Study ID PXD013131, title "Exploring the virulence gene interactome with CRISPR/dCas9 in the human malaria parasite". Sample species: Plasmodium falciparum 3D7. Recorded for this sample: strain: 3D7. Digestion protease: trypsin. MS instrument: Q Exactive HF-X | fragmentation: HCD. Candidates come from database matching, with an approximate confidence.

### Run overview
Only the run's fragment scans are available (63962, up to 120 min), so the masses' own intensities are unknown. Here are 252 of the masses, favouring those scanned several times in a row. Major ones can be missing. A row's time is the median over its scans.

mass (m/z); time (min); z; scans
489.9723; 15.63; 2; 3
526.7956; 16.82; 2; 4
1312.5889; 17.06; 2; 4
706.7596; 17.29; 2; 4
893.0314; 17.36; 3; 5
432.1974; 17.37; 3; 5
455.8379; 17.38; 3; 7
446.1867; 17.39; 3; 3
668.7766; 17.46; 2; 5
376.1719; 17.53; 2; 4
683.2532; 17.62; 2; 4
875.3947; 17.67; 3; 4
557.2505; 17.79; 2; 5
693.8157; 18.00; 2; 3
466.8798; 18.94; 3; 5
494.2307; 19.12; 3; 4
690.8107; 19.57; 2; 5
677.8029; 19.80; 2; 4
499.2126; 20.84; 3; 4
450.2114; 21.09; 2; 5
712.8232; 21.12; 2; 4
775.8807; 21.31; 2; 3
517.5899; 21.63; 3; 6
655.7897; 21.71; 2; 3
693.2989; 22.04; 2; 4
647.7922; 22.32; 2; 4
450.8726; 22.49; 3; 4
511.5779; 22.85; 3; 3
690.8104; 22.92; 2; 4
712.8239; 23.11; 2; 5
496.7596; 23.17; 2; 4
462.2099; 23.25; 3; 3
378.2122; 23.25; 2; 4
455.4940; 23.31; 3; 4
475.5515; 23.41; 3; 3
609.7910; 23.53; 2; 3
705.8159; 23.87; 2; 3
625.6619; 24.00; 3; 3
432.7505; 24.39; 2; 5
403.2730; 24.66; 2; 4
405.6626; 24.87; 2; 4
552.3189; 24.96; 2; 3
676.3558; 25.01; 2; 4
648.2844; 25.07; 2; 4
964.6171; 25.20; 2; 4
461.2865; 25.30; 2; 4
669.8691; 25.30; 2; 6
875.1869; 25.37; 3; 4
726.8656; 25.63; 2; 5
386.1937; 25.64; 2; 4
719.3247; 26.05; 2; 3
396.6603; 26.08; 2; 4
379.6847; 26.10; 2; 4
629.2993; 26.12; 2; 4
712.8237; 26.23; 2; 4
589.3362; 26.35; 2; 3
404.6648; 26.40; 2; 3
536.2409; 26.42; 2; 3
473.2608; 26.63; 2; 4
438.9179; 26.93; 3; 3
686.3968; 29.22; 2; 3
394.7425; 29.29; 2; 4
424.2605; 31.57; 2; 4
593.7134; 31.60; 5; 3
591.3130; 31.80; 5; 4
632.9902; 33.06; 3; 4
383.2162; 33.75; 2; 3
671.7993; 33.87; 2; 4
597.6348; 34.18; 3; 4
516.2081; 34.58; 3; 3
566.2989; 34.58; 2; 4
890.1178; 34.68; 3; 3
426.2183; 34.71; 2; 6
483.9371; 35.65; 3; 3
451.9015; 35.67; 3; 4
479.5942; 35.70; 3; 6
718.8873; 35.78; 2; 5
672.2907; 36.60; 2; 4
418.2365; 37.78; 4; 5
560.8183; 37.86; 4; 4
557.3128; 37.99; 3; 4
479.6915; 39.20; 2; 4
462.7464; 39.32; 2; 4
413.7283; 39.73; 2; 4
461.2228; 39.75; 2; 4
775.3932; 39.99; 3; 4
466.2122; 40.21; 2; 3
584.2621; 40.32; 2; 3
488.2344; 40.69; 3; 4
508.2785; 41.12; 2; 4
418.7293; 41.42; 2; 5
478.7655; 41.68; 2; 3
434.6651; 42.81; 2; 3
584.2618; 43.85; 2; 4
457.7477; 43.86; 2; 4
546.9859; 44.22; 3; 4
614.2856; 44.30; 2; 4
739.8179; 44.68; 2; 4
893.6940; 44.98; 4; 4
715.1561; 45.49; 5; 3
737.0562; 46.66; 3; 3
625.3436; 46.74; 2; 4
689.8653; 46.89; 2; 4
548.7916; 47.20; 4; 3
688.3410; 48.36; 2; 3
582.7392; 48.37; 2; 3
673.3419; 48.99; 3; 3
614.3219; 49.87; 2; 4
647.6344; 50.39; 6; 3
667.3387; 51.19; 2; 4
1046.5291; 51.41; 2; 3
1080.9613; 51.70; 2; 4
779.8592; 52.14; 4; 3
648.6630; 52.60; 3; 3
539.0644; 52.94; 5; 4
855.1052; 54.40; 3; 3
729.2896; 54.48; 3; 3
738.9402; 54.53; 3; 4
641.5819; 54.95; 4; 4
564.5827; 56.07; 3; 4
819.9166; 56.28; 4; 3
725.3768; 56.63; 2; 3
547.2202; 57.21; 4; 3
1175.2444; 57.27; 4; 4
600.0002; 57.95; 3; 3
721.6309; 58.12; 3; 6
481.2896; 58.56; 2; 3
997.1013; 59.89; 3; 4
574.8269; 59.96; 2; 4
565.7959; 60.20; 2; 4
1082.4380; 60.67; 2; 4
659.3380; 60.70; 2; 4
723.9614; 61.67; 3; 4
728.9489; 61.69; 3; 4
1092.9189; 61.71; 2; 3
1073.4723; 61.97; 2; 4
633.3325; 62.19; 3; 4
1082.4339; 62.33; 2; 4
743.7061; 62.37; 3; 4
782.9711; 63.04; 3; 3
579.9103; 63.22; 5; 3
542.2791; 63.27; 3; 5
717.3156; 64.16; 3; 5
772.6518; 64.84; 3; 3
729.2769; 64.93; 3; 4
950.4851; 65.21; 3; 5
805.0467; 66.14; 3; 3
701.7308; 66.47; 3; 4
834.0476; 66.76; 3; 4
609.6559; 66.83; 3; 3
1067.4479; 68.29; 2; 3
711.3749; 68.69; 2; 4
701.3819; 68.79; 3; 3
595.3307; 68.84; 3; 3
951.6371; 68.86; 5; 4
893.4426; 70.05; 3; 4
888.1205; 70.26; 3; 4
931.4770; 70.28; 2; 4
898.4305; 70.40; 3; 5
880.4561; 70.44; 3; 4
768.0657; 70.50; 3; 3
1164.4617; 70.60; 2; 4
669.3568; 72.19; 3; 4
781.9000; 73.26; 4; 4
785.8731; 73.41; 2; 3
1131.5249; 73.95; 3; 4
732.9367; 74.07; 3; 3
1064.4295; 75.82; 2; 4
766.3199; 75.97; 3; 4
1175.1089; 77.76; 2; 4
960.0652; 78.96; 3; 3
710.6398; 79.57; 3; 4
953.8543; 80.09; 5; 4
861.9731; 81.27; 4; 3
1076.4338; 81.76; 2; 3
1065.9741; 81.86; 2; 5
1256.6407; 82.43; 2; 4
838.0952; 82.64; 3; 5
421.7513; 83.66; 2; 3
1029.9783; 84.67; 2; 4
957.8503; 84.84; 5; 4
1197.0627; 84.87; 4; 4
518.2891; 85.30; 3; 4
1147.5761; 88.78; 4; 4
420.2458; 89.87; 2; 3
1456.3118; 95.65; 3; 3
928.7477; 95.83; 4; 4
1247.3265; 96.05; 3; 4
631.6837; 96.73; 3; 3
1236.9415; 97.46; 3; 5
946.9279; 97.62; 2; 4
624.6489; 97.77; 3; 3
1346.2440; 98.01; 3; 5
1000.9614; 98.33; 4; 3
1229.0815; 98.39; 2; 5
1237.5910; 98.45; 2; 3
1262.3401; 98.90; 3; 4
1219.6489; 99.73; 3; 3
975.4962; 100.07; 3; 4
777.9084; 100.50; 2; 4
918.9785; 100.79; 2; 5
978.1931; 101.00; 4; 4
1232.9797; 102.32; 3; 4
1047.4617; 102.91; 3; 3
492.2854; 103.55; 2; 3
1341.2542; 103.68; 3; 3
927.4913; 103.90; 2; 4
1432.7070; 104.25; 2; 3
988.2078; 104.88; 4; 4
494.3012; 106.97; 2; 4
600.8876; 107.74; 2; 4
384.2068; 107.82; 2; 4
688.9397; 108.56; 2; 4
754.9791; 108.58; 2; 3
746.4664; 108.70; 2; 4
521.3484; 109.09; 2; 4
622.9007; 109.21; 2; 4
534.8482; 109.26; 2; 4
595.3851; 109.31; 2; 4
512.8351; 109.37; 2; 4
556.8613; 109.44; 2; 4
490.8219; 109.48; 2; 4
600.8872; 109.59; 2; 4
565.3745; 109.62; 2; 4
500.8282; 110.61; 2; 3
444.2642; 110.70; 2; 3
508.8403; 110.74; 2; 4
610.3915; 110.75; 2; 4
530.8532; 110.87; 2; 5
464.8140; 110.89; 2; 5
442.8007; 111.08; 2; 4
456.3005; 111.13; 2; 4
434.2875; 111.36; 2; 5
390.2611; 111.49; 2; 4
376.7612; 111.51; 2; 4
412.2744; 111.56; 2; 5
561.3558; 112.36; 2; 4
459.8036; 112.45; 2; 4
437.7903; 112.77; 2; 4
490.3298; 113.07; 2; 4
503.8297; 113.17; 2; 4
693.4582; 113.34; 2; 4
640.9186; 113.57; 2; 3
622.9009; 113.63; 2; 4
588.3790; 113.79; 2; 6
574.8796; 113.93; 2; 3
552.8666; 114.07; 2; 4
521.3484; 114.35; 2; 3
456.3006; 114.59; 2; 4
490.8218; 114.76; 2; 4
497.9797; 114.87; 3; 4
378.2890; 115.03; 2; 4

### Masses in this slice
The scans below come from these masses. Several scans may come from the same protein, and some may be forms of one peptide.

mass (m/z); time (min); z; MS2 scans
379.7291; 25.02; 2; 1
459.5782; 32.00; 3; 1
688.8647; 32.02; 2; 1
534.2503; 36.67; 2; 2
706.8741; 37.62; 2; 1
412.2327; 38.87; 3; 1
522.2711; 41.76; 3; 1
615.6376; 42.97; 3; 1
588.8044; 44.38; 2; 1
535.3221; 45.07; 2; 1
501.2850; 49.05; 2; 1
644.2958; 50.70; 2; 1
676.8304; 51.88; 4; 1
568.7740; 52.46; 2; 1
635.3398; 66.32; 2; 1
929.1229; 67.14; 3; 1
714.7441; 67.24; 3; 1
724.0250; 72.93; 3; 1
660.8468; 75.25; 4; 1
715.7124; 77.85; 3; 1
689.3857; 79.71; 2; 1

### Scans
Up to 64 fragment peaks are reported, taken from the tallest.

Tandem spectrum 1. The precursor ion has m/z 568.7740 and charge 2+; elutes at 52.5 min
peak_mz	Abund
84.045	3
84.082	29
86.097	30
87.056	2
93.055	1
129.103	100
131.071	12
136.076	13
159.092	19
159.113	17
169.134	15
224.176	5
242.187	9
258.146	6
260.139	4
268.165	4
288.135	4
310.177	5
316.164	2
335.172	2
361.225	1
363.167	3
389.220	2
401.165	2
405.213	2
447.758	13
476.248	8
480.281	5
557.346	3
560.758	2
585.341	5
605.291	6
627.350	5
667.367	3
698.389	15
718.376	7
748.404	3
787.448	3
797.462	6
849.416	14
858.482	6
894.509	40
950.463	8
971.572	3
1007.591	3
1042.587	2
Ions assigned: 84.05 -> E-H2O immonium | 86.10 -> L/I immonium | 159.09 -> W immonium | 260.14 -> a2 | 288.14 -> b2 | 401.17 -> b3-H2O | 405.21 -> y3 | 476.25 -> y4 | 605.29 -> y5 | 718.38 -> y6 | 849.42 -> y7 | 950.46 -> y8
Proposed peptide: WTMLEATER
Reliability: 99%
Protein: 6-phosphogluconate dehydrogenase, decarboxylating (PF3D7_1454700, Q8IKT2)
Probable second peptide in the scan: KLPVAFGLYK, charge 2, m/z 568.35; its peaks: 242.19 -> b2 | 310.18 -> y2 | 480.28 -> y4 | 627.35 -> y5 | 698.39 -> y6 | 797.46 -> y7 | 894.51 -> y8 | 1007.59 -> y9

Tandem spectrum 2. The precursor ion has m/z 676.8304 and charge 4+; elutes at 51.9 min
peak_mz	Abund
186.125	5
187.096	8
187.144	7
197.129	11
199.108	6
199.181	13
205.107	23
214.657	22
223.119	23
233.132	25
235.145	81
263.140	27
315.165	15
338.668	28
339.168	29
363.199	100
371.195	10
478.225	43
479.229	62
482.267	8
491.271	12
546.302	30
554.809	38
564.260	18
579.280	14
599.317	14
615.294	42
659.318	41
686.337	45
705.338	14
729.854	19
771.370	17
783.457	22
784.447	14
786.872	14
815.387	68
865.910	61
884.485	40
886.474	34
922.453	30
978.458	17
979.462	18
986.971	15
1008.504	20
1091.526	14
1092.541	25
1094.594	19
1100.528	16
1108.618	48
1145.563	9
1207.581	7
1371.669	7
Ions assigned: 235.15 -> a2 | 263.14 -> b2 | 546.30 -> y4 | 615.29 -> y16^3 | 686.34 -> y11^2 | 729.85 -> y12^2 | 786.87 -> y13^2 | 815.39 -> y14^2 | 865.91 -> y15^2 | 922.45 -> y16^2 | 978.46 -> y17-NH3^2 | 986.97 -> y17^2 | 1008.50 -> y8 | 1091.53 -> y20-H2O^2 | 1100.53 -> y20^2 | 1145.56 -> y9 | 1371.67 -> y11
Proposed peptide: YVNQGGLELTGNSPEHSLFDKENR
Reliability: 99%
Protein: Probable ATP-dependent 6-phosphofructokinase (PF3D7_0915400, Q8I2Z8)

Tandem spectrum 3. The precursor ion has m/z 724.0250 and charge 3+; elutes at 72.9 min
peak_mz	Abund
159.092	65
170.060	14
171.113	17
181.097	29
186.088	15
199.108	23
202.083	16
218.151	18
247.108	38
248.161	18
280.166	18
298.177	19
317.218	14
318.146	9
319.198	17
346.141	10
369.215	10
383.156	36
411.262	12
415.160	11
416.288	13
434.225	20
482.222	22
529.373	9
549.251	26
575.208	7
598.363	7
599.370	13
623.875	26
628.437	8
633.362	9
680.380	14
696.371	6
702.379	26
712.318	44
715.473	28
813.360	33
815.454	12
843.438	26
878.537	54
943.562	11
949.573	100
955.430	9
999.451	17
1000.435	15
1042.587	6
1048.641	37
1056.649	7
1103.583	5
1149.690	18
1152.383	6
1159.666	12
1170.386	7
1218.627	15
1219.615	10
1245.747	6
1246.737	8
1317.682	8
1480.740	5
Ions assigned: 680.38 -> y6 | 843.44 -> y7 | 1103.58 -> y9 | 1218.63 -> y10 | 1317.68 -> y11 | 1480.74 -> y12
Proposed peptide: YNNLNAYVDFIYGANKYK
Reliability: 90%
Protein: Tudor staphylococcal nuclease (PF3D7_1136300, Q8II01)

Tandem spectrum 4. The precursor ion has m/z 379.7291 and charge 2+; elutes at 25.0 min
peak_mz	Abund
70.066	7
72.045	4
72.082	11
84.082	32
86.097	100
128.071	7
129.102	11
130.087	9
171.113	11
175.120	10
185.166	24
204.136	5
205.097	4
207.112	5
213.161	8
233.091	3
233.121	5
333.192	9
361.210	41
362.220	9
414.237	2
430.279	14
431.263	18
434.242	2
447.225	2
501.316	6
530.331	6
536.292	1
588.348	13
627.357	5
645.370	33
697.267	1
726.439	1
Ions assigned: 72.08 -> V immonium | 86.10 -> L/I immonium | 171.11 -> b2 | 175.12 -> y1 | 430.28 -> y4 | 501.32 -> y5 | 588.35 -> y6 | 627.36 -> y7-H2O | 645.37 -> y7
Proposed peptide: IGSAGVVR
Reliability: 99%
Protein: 40S ribosomal protein S5, putative (PF3D7_0721600, Q8IBN5)

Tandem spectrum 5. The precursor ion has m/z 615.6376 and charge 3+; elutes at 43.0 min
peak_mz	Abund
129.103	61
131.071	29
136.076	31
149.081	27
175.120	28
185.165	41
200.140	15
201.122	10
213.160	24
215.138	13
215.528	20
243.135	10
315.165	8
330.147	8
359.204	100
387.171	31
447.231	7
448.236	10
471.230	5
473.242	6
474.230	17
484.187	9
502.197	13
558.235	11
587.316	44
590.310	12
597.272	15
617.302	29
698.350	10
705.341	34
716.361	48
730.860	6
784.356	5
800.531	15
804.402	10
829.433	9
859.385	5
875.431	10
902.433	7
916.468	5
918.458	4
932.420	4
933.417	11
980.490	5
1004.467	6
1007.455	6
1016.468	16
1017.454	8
Ions assigned: 175.12 -> y1 | 359.20 -> y3 | 473.24 -> b4 | 474.23 -> y4 | 587.32 -> y5 | 698.35 -> y6-H2O | 716.36 -> y6 | 902.43 -> b9 | 1016.47 -> b10
Proposed peptide: TNKESLDGGNLELDPSR
Reliability: 99%
Protein: protein-serine/threonine phosphatase (PF3D7_1138500, Q8IHY0)

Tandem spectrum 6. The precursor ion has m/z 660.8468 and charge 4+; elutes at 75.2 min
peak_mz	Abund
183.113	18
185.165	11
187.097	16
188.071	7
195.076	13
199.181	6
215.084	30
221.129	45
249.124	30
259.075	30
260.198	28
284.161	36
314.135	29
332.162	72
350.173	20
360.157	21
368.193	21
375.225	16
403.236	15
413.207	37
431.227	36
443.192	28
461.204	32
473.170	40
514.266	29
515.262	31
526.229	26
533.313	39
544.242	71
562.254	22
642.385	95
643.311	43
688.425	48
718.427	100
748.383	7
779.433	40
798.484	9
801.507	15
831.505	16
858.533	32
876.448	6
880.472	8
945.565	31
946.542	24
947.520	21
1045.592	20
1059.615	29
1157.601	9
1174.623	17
Ions assigned: 260.20 -> y2 | 375.23 -> y3 | 688.43 -> y6 | 801.51 -> y7 | 858.53 -> y8 | 945.57 -> y9 | 1059.62 -> y10 | 1157.60 -> y11-NH3
Proposed peptide: NNIYNSKNEIKFDNSGISLLDIK picked at isotope +1
Reliability: 75%
Other candidates: NN(+0.98)IYNSKNEIKFDNSGISLLDIK, probability 5%
The 1 Da shift has two readings: isotope or deamidation.
Protein: Voltage-dependent anion-selective channel protein, putative (PF3D7_1432100, Q8ILE3), if the peptide is right

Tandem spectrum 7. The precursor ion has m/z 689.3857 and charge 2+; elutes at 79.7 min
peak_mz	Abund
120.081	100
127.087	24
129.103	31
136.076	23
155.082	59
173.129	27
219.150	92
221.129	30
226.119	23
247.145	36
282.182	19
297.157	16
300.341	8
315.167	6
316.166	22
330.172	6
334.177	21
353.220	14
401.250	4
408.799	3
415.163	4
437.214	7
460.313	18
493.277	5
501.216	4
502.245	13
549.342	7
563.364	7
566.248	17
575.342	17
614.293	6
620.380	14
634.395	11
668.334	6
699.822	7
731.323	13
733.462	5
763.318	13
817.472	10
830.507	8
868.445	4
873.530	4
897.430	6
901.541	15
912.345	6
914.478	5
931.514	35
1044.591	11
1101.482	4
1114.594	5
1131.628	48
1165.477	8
Ions assigned: 120.08 -> F immonium | 129.10 -> y1-H2O | 219.15 -> a2 | 247.15 -> b2 | 297.16 -> SLN-H2O internal | 315.17 -> SLN internal | 316.17 -> b3-H2O | 334.18 -> b3 | 460.31 -> y4 | 575.34 -> y5 | 817.47 -> y7 | 914.48 -> y8-NH3 | 931.51 -> y8 | 1044.59 -> y9 | 1114.59 -> b10-H2O | 1131.63 -> y10
Proposed peptide: VFSLNEIDTLVK
Reliability: 99%
Protein: Tetratricopeptide repeat protein, putative (PF3D7_0213500, O96215)

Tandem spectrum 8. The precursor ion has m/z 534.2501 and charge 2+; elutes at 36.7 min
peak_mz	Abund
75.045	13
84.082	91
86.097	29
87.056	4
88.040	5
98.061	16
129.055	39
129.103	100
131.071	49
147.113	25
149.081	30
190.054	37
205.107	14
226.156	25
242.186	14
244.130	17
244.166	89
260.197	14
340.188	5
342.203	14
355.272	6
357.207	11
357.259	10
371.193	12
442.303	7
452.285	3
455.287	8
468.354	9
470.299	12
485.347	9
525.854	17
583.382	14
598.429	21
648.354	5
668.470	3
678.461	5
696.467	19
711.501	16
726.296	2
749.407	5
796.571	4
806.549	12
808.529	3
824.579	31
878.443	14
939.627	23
Ions assigned: 84.08 -> K-NH3 immonium | 86.10 -> L/I immonium | 88.04 -> D immonium | 129.10 -> y1-H2O | 147.11 -> y1 | 190.05 -> b1 | 242.19 -> y2-H2O | 260.20 -> y2 | 648.35 -> y6 | 749.41 -> y7 | 878.44 -> y8
Proposed peptide: (+42.01)-M(+15.99)ETTTADIK
Reliability: 99%
Protein: 40S ribosomal protein S5, putative (PF3D7_0721600, Q8IBN5)

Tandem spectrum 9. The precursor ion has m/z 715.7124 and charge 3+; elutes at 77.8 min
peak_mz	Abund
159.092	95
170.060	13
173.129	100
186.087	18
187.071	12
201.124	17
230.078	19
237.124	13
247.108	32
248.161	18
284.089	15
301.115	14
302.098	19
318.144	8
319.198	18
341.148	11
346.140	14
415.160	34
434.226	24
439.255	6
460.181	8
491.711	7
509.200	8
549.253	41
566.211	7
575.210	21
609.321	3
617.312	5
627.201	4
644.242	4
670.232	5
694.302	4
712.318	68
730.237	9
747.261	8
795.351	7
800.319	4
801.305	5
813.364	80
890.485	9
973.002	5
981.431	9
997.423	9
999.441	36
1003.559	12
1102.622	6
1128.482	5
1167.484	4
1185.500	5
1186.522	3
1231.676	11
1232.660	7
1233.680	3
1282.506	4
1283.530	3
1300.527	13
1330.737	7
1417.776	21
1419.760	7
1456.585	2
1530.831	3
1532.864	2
Ions assigned: 173.13 -> a2 | 201.12 -> b2 | 890.49 -> y7 | 973.00 -> y17^2 | 1003.56 -> y8 | 1102.62 -> y9 | 1231.68 -> y10 | 1330.74 -> y11 | 1417.78 -> y12 | 1530.83 -> y13
Proposed peptide: SINDNAISVEVIQNIMEKK
Reliability: 90%
Protein: Voltage-dependent anion-selective channel protein, putative (PF3D7_1432100, Q8ILE3)

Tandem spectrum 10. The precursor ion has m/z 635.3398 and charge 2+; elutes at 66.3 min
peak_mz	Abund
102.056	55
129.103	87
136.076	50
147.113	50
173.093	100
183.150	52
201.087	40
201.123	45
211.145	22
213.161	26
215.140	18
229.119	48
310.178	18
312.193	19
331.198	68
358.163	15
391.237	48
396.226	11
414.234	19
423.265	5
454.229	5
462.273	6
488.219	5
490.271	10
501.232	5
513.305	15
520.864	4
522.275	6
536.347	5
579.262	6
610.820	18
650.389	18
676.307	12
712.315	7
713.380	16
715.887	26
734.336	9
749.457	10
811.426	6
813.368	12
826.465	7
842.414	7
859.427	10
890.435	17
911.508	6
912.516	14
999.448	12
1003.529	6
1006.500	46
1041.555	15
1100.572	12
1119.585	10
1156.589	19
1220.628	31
Ions assigned: 102.06 -> E immonium | 129.10 -> y1-H2O | 136.08 -> Y immonium | 147.11 -> y1 | 201.12 -> a2 | 229.12 -> b2 | 310.18 -> y2 | 358.16 -> b3 | 423.27 -> y3 | 536.35 -> y4 | 650.39 -> y5 | 734.34 -> b6 | 749.46 -> y6 | 912.52 -> y7 | 1041.56 -> y8 | 1156.59 -> y9
Proposed peptide: LDEYVNLIYK
Reliability: 99%
Protein: 7-helix-1 protein (PF3D7_0525400, Q8I3L1)

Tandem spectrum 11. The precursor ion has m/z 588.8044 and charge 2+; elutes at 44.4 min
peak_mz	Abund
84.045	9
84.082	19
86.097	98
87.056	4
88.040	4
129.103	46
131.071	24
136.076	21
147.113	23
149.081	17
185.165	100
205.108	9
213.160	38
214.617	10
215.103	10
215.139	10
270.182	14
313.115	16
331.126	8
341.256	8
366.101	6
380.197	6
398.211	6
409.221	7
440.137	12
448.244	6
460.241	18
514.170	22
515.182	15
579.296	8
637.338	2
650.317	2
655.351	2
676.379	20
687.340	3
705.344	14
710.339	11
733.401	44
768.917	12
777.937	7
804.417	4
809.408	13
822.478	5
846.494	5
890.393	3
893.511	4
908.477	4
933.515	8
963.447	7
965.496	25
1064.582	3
Ions assigned: 84.05 -> E-H2O immonium | 86.10 -> L/I immonium | 87.06 -> N immonium | 136.08 -> Y immonium | 313.12 -> b3-H2O | 331.13 -> b3 | 409.22 -> y3 | 676.38 -> y6 | 733.40 -> y7 | 933.52 -> y9
Proposed peptide: ENSIGPGIAYR
Reliability: 99%
Protein: Serine/threonine protein phosphatase UIS2, putative (PF3D7_1464600, Q8IKJ1)
Probable second peptide in the scan: IVGVVYSPESK, charge 2, m/z 589.33; its peaks: 147.11 -> y1 | 213.16 -> b2 | 270.18 -> b3 | 460.24 -> y4 | 710.34 -> y6 | 809.41 -> y7 | 908.48 -> y8 | 965.50 -> y9

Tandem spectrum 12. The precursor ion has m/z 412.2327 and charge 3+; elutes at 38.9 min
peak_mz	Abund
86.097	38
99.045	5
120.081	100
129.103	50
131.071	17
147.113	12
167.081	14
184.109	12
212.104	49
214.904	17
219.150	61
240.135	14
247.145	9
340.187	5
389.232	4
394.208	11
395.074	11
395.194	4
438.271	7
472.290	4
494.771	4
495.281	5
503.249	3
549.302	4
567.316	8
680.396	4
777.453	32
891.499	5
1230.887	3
Ions assigned: 86.10 -> L/I immonium | 120.08 -> F immonium | 129.10 -> y1-H2O | 147.11 -> y1 | 184.11 -> PN-CO internal | 212.10 -> PN internal | 219.15 -> a2 | 247.15 -> b2 | 340.19 -> PIE internal | 389.23 -> y6^2 | 438.27 -> y3 | 494.77 -> y8^2 | 503.25 -> PIEY internal | 549.30 -> y4-H2O | 567.32 -> y4 | 680.40 -> y5 | 777.45 -> y6 | 891.50 -> y7
Proposed peptide: FVPNPIEYKK
Reliability: 99%
Protein: Tudor staphylococcal nuclease (PF3D7_1136300, Q8II01)

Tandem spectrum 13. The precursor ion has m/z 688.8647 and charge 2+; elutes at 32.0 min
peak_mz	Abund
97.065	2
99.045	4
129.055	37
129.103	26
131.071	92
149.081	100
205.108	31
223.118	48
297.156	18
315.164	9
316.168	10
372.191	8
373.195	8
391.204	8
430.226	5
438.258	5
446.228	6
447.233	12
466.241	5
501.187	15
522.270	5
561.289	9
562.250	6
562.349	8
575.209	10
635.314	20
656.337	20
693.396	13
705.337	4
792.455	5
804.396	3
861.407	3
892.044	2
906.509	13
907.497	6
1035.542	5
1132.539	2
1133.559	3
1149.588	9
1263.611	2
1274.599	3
Ions assigned: 129.10 -> y1-H2O | 562.35 -> y5 | 693.40 -> y6 | 792.46 -> y7 | 906.51 -> y8 | 1035.54 -> y9 | 1132.54 -> y10-NH3 | 1149.59 -> y10 | 1263.61 -> y11
Proposed peptide: LNNENVMSSLKK
Reliability: 90%
Protein: UDP-galactose transporter, putative (PF3D7_1113300, Q8IIM9)

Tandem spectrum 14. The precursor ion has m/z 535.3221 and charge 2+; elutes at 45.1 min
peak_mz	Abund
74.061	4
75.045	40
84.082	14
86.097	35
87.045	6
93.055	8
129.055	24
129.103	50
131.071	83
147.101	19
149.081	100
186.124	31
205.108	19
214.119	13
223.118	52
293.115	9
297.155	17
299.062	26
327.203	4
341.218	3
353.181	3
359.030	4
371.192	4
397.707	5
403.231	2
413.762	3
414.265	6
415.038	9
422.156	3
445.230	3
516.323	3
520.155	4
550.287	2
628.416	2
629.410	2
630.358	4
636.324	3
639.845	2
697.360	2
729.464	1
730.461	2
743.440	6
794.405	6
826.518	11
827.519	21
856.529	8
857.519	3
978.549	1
Ions assigned: 84.08 -> K-NH3 immonium | 86.10 -> L/I immonium | 129.10 -> y1-H2O | 186.12 -> a2 | 214.12 -> b2 | 327.20 -> b3 | 403.23 -> y3 | 630.36 -> y5 | 743.44 -> y6 | 856.53 -> y7
Proposed peptide: NVLLNIQQK
Reliability: 99%
Protein: Uncharacterized protein (PF3D7_1128000.1, Q8II83)

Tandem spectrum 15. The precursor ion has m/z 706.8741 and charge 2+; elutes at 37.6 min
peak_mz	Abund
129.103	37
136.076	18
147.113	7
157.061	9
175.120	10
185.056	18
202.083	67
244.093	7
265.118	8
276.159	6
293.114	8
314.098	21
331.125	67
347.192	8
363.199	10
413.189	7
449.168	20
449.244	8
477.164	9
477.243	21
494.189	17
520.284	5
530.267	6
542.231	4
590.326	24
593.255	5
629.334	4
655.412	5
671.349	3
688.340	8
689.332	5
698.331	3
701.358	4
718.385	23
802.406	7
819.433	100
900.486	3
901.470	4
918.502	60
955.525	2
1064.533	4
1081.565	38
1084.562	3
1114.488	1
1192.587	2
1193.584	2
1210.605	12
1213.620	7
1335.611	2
Ions assigned: 129.10 -> y1-H2O | 136.08 -> Y immonium | 147.11 -> y1 | 530.27 -> y4 | 629.33 -> y5 | 671.35 -> y11^2 | 955.53 -> y8 | 1084.56 -> y9 | 1213.62 -> y10
Proposed peptide: AKEENLVVYGYK
Reliability: 90%
Protein: 6-phosphogluconate dehydrogenase, decarboxylating (PF3D7_1454700, Q8IKT2)

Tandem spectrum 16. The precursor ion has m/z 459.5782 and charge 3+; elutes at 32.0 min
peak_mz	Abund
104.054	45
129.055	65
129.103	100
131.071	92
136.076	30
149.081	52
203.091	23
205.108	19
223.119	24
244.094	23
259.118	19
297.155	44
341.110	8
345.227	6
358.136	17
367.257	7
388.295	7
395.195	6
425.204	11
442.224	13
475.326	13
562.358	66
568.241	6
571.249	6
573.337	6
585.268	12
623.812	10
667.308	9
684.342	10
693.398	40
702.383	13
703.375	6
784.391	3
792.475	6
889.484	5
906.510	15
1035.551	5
Same neutral mass as scan 13, at another charge and at about the same time. Shared peaks include that scan's y5, y6, y8 and y9.
Ions assigned: 104.05 -> M immonium | 129.10 -> y1-H2O | 358.14 -> NNE internal | 388.30 -> y3 | 475.33 -> y4 | 562.36 -> y5 | 568.24 -> b5-NH3 | 585.27 -> b5 | 623.81 -> y11-NH3^2 | 667.31 -> b6-NH3 | 684.34 -> b6 | 693.40 -> y6 | 792.48 -> y7 | 889.48 -> y8-NH3 | 906.51 -> y8 | 1035.55 -> y9
Proposed peptide: LNNENVMSSLKK
Reliability: 99%
Protein: UDP-galactose transporter, putative (PF3D7_1113300, Q8IIM9)

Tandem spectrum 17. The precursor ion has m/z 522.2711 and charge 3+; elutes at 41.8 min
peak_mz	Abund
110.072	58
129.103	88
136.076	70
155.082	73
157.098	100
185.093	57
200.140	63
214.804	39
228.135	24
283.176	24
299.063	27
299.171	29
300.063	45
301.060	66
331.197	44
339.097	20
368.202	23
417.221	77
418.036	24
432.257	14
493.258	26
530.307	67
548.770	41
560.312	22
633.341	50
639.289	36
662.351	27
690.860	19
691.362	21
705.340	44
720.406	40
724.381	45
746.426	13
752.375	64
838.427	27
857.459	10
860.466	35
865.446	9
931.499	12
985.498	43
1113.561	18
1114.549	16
Ions assigned: 110.07 -> H immonium | 157.10 -> a2 | 185.09 -> b2 | 417.22 -> y4 | 493.26 -> y9^2 | 530.31 -> y5 | 548.77 -> y10-NH3^2 | 662.35 -> y12^2 | 690.86 -> y13^2 | 691.36 -> y13^2+i | 724.38 -> y7 | 838.43 -> y8 | 985.50 -> y9 | 1113.56 -> y10
Proposed peptide: SPGPIQFNGHLGNAR
Reliability: 99%
Protein: Probable ATP-dependent 6-phosphofructokinase (PF3D7_0915400, Q8I2Z8)

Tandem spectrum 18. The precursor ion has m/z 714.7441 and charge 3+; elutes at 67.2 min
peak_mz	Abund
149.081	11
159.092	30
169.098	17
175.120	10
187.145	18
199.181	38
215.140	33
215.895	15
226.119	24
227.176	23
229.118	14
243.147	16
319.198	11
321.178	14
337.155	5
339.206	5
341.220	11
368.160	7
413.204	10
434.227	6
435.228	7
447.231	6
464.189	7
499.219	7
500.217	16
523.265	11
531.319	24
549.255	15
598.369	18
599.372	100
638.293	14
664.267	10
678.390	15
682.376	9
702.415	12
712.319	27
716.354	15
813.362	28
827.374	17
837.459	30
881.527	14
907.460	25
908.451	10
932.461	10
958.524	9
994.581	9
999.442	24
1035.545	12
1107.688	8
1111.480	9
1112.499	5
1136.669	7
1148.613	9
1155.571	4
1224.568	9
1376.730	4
Ions assigned: 199.18 -> a2 | 227.18 -> b2 | 321.18 -> y3 | 341.22 -> b3 | 413.20 -> PSLD internal | 531.32 -> y5 | 678.39 -> y6 | 837.46 -> y15^2 | 907.46 -> y8 | 958.52 -> y17^2 | 994.58 -> b9 | 1035.55 -> y9 | 1107.69 -> b10 | 1148.61 -> y10 | 1376.73 -> y12
Proposed peptide: LLNKPSLDLLKNDFPLSSK
Reliability: 99%
Protein: Voltage-dependent anion-selective channel protein, putative (PF3D7_1432100, Q8ILE3)

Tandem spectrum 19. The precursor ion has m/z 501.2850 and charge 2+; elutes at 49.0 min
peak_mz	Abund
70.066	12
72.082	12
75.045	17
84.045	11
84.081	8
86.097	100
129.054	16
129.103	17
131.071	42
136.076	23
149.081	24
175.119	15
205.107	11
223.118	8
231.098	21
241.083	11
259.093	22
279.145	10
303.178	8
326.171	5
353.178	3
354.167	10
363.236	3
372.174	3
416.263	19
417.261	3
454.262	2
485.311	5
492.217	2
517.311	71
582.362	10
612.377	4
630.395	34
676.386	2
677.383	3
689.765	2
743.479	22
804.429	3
Ions assigned: 84.05 -> E-H2O immonium | 86.10 -> L/I immonium | 175.12 -> y1 | 231.10 -> a2 | 241.08 -> b2-H2O | 259.09 -> b2 | 303.18 -> y2 | 354.17 -> b3-H2O | 363.24 -> y6-H2O^2 | 372.17 -> b3 | 416.26 -> y3 | 517.31 -> y4 | 630.40 -> y5 | 743.48 -> y6
Proposed peptide: EELLTLQR
Reliability: 99%
Protein: Tudor staphylococcal nuclease (PF3D7_1136300, Q8II01)

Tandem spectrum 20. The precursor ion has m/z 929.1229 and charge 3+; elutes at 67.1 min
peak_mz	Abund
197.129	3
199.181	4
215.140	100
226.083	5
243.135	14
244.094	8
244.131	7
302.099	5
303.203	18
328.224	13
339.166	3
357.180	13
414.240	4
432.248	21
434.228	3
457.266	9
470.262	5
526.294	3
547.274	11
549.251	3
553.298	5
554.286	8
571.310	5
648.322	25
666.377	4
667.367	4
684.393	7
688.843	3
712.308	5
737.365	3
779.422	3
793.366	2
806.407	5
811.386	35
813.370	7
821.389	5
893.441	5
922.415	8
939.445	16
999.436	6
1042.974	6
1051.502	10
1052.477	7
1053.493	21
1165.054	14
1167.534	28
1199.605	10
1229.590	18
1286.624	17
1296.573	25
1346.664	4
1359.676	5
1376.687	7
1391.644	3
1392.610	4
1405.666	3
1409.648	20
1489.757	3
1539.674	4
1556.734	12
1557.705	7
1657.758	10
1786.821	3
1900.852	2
Ions assigned: 197.13 -> b2-H2O | 215.14 -> b2 | 226.08 -> EN-H2O internal | 243.14 -> IE internal | 244.09 -> EN internal | 244.13 -> DK internal | 302.10 -> DEG internal | 303.20 -> y3 | 328.22 -> b3 | 339.17 -> IEN-H2O internal | 357.18 -> IEN internal | 414.24 -> y4-H2O | 432.25 -> y4 | 457.27 -> b4 | 470.26 -> LIEN internal | 547.27 -> y5 | 553.30 -> b5-H2O | 554.29 -> b5-NH3 | 571.31 -> b5 | 648.32 -> y6 | 666.38 -> b6-H2O | 667.37 -> b6-NH3 | 684.39 -> b6 | 793.37 -> y7-H2O | 811.39 -> y7 | 893.44 -> y15^2 | 922.42 -> y8-NH3 | 939.45 -> y8 | 1042.97 -> y18-NH3^2 | 1051.50 -> y18^2 | 1053.49 -> y9 | 1165.05 -> y20^2 | 1167.53 -> y10 | 1229.59 -> y21^2 | 1296.57 -> y11 | 1359.68 -> b12-NH3 | 1391.64 -> y12-H2O | 1409.65 -> y12 | 1556.73 -> y13 | 1657.76 -> y14
Proposed peptide: TLIENLNSDKTFLENNQYTDEGVK
Reliability: 99%
Protein: Phosphoethanolamine N-methyltransferase (PMT, Q8IDQ9)

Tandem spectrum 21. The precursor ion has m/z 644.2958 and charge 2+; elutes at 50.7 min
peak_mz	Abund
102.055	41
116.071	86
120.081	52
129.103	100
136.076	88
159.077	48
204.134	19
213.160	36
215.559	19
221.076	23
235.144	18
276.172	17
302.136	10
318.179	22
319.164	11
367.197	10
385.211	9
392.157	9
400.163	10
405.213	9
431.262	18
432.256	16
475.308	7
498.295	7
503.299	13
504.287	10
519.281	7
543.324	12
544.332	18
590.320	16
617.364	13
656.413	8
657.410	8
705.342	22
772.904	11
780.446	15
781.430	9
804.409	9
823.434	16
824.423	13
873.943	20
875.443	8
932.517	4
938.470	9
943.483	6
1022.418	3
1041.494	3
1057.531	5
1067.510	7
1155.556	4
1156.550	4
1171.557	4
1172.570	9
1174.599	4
Ions assigned: 102.06 -> E immonium | 120.08 -> F immonium | 221.08 -> y2 | 276.17 -> b2 | 503.30 -> b4 | 590.32 -> b5 | 824.42 -> b7 | 938.47 -> b8 | 1067.51 -> b9
Proposed peptide: KFNISSFNEDS
Reliability: 99%
Protein: THUMP domain-containing protein (PF3D7_1249100, Q8I4U3)
Probable second peptide in the scan: FKEVLYYNNP, charge 2, m/z 643.82; its peaks: 116.07 -> y1 | 405.21 -> b3 | 617.36 -> b5 | 943.48 -> b7 | 1057.53 -> b8

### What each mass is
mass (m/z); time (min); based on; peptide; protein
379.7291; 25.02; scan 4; IGSAGVVR; 40S ribosomal protein S5, putative (Q8IBN5)
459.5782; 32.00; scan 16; LNNENVMSSLKK; UDP-galactose transporter, putative (Q8IIM9)
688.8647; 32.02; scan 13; LNNENVMSSLKK; UDP-galactose transporter, putative (Q8IIM9)
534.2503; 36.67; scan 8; (+42.01)-M(+15.99)ETTTADIK; 40S ribosomal protein S5, putative (Q8IBN5)
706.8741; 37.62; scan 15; AKEENLVVYGYK; 6-phosphogluconate dehydrogenase, decarboxylating (Q8IKT2)
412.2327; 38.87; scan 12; FVPNPIEYKK; Tudor staphylococcal nuclease (Q8II01)
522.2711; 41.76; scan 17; SPGPIQFNGHLGNAR; Probable ATP-dependent 6-phosphofructokinase (Q8I2Z8)
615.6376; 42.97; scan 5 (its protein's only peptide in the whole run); TNKESLDGGNLELDPSR; protein-serine/threonine phosphatase (Q8IHY0) (rests on one peptide)
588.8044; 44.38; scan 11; ENSIGPGIAYR; Serine/threonine protein phosphatase UIS2, putative (Q8IKJ1)
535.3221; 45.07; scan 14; NVLLNIQQK; Uncharacterized protein (Q8II83)
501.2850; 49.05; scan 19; EELLTLQR; Tudor staphylococcal nuclease (Q8II01)
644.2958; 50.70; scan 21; KFNISSFNEDS; THUMP domain-containing protein (Q8I4U3)
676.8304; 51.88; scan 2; YVNQGGLELTGNSPEHSLFDKENR; Probable ATP-dependent 6-phosphofructokinase (Q8I2Z8)
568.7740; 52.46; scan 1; WTMLEATER; 6-phosphogluconate dehydrogenase, decarboxylating (Q8IKT2)
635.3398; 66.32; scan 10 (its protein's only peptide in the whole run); LDEYVNLIYK; 7-helix-1 protein (Q8I3L1) (rests on one peptide)
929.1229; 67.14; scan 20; TLIENLNSDKTFLENNQYTDEGVK; PMT
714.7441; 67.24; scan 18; LLNKPSLDLLKNDFPLSSK; Voltage-dependent anion-selective channel protein, putative (Q8ILE3)
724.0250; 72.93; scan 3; YNNLNAYVDFIYGANKYK; Tudor staphylococcal nuclease (Q8II01)
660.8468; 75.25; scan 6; NNIYNSKNEIKFDNSGISLLDIK picked at isotope +1 (uncertain); Voltage-dependent anion-selective channel protein, putative (Q8ILE3), if the peptide is right
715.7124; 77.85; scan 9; SINDNAISVEVIQNIMEKK; Voltage-dependent anion-selective channel protein, putative (Q8ILE3)
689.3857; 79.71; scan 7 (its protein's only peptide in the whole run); VFSLNEIDTLVK; Tetratricopeptide repeat protein, putative (O96215) (rests on one peptide)

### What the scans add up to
- Scans 1 and 15: 2 peptides of 6-phosphogluconate dehydrogenase, decarboxylating (PF3D7_1454700, Q8IKT2). These scans cover residues 44-55 and 265-273 of its 468 residues.
- Scans 2 and 17: 2 peptides of Probable ATP-dependent 6-phosphofructokinase (PF3D7_0915400, Q8I2Z8). These scans cover residues 617-631 and 908-931 of its 1418 residues.
- Scans 3, 12 and 19: 3 peptides of Tudor staphylococcal nuclease (PF3D7_1136300, Q8II01). These scans cover residues 372-381, 682-699 and 899-906 of its 1098 residues.
- Scans 4 and 8: 2 peptides of 40S ribosomal protein S5, putative (PF3D7_0721600, Q8IBN5). These scans cover residues 1-9 and 119-126 of its 195 residues.
- Scans 9 and 18: 2 peptides of Voltage-dependent anion-selective channel protein, putative (PF3D7_1432100, Q8ILE3). These scans cover residues 6-24 and 202-220 of its 289 residues. Scan 6 may belong here too.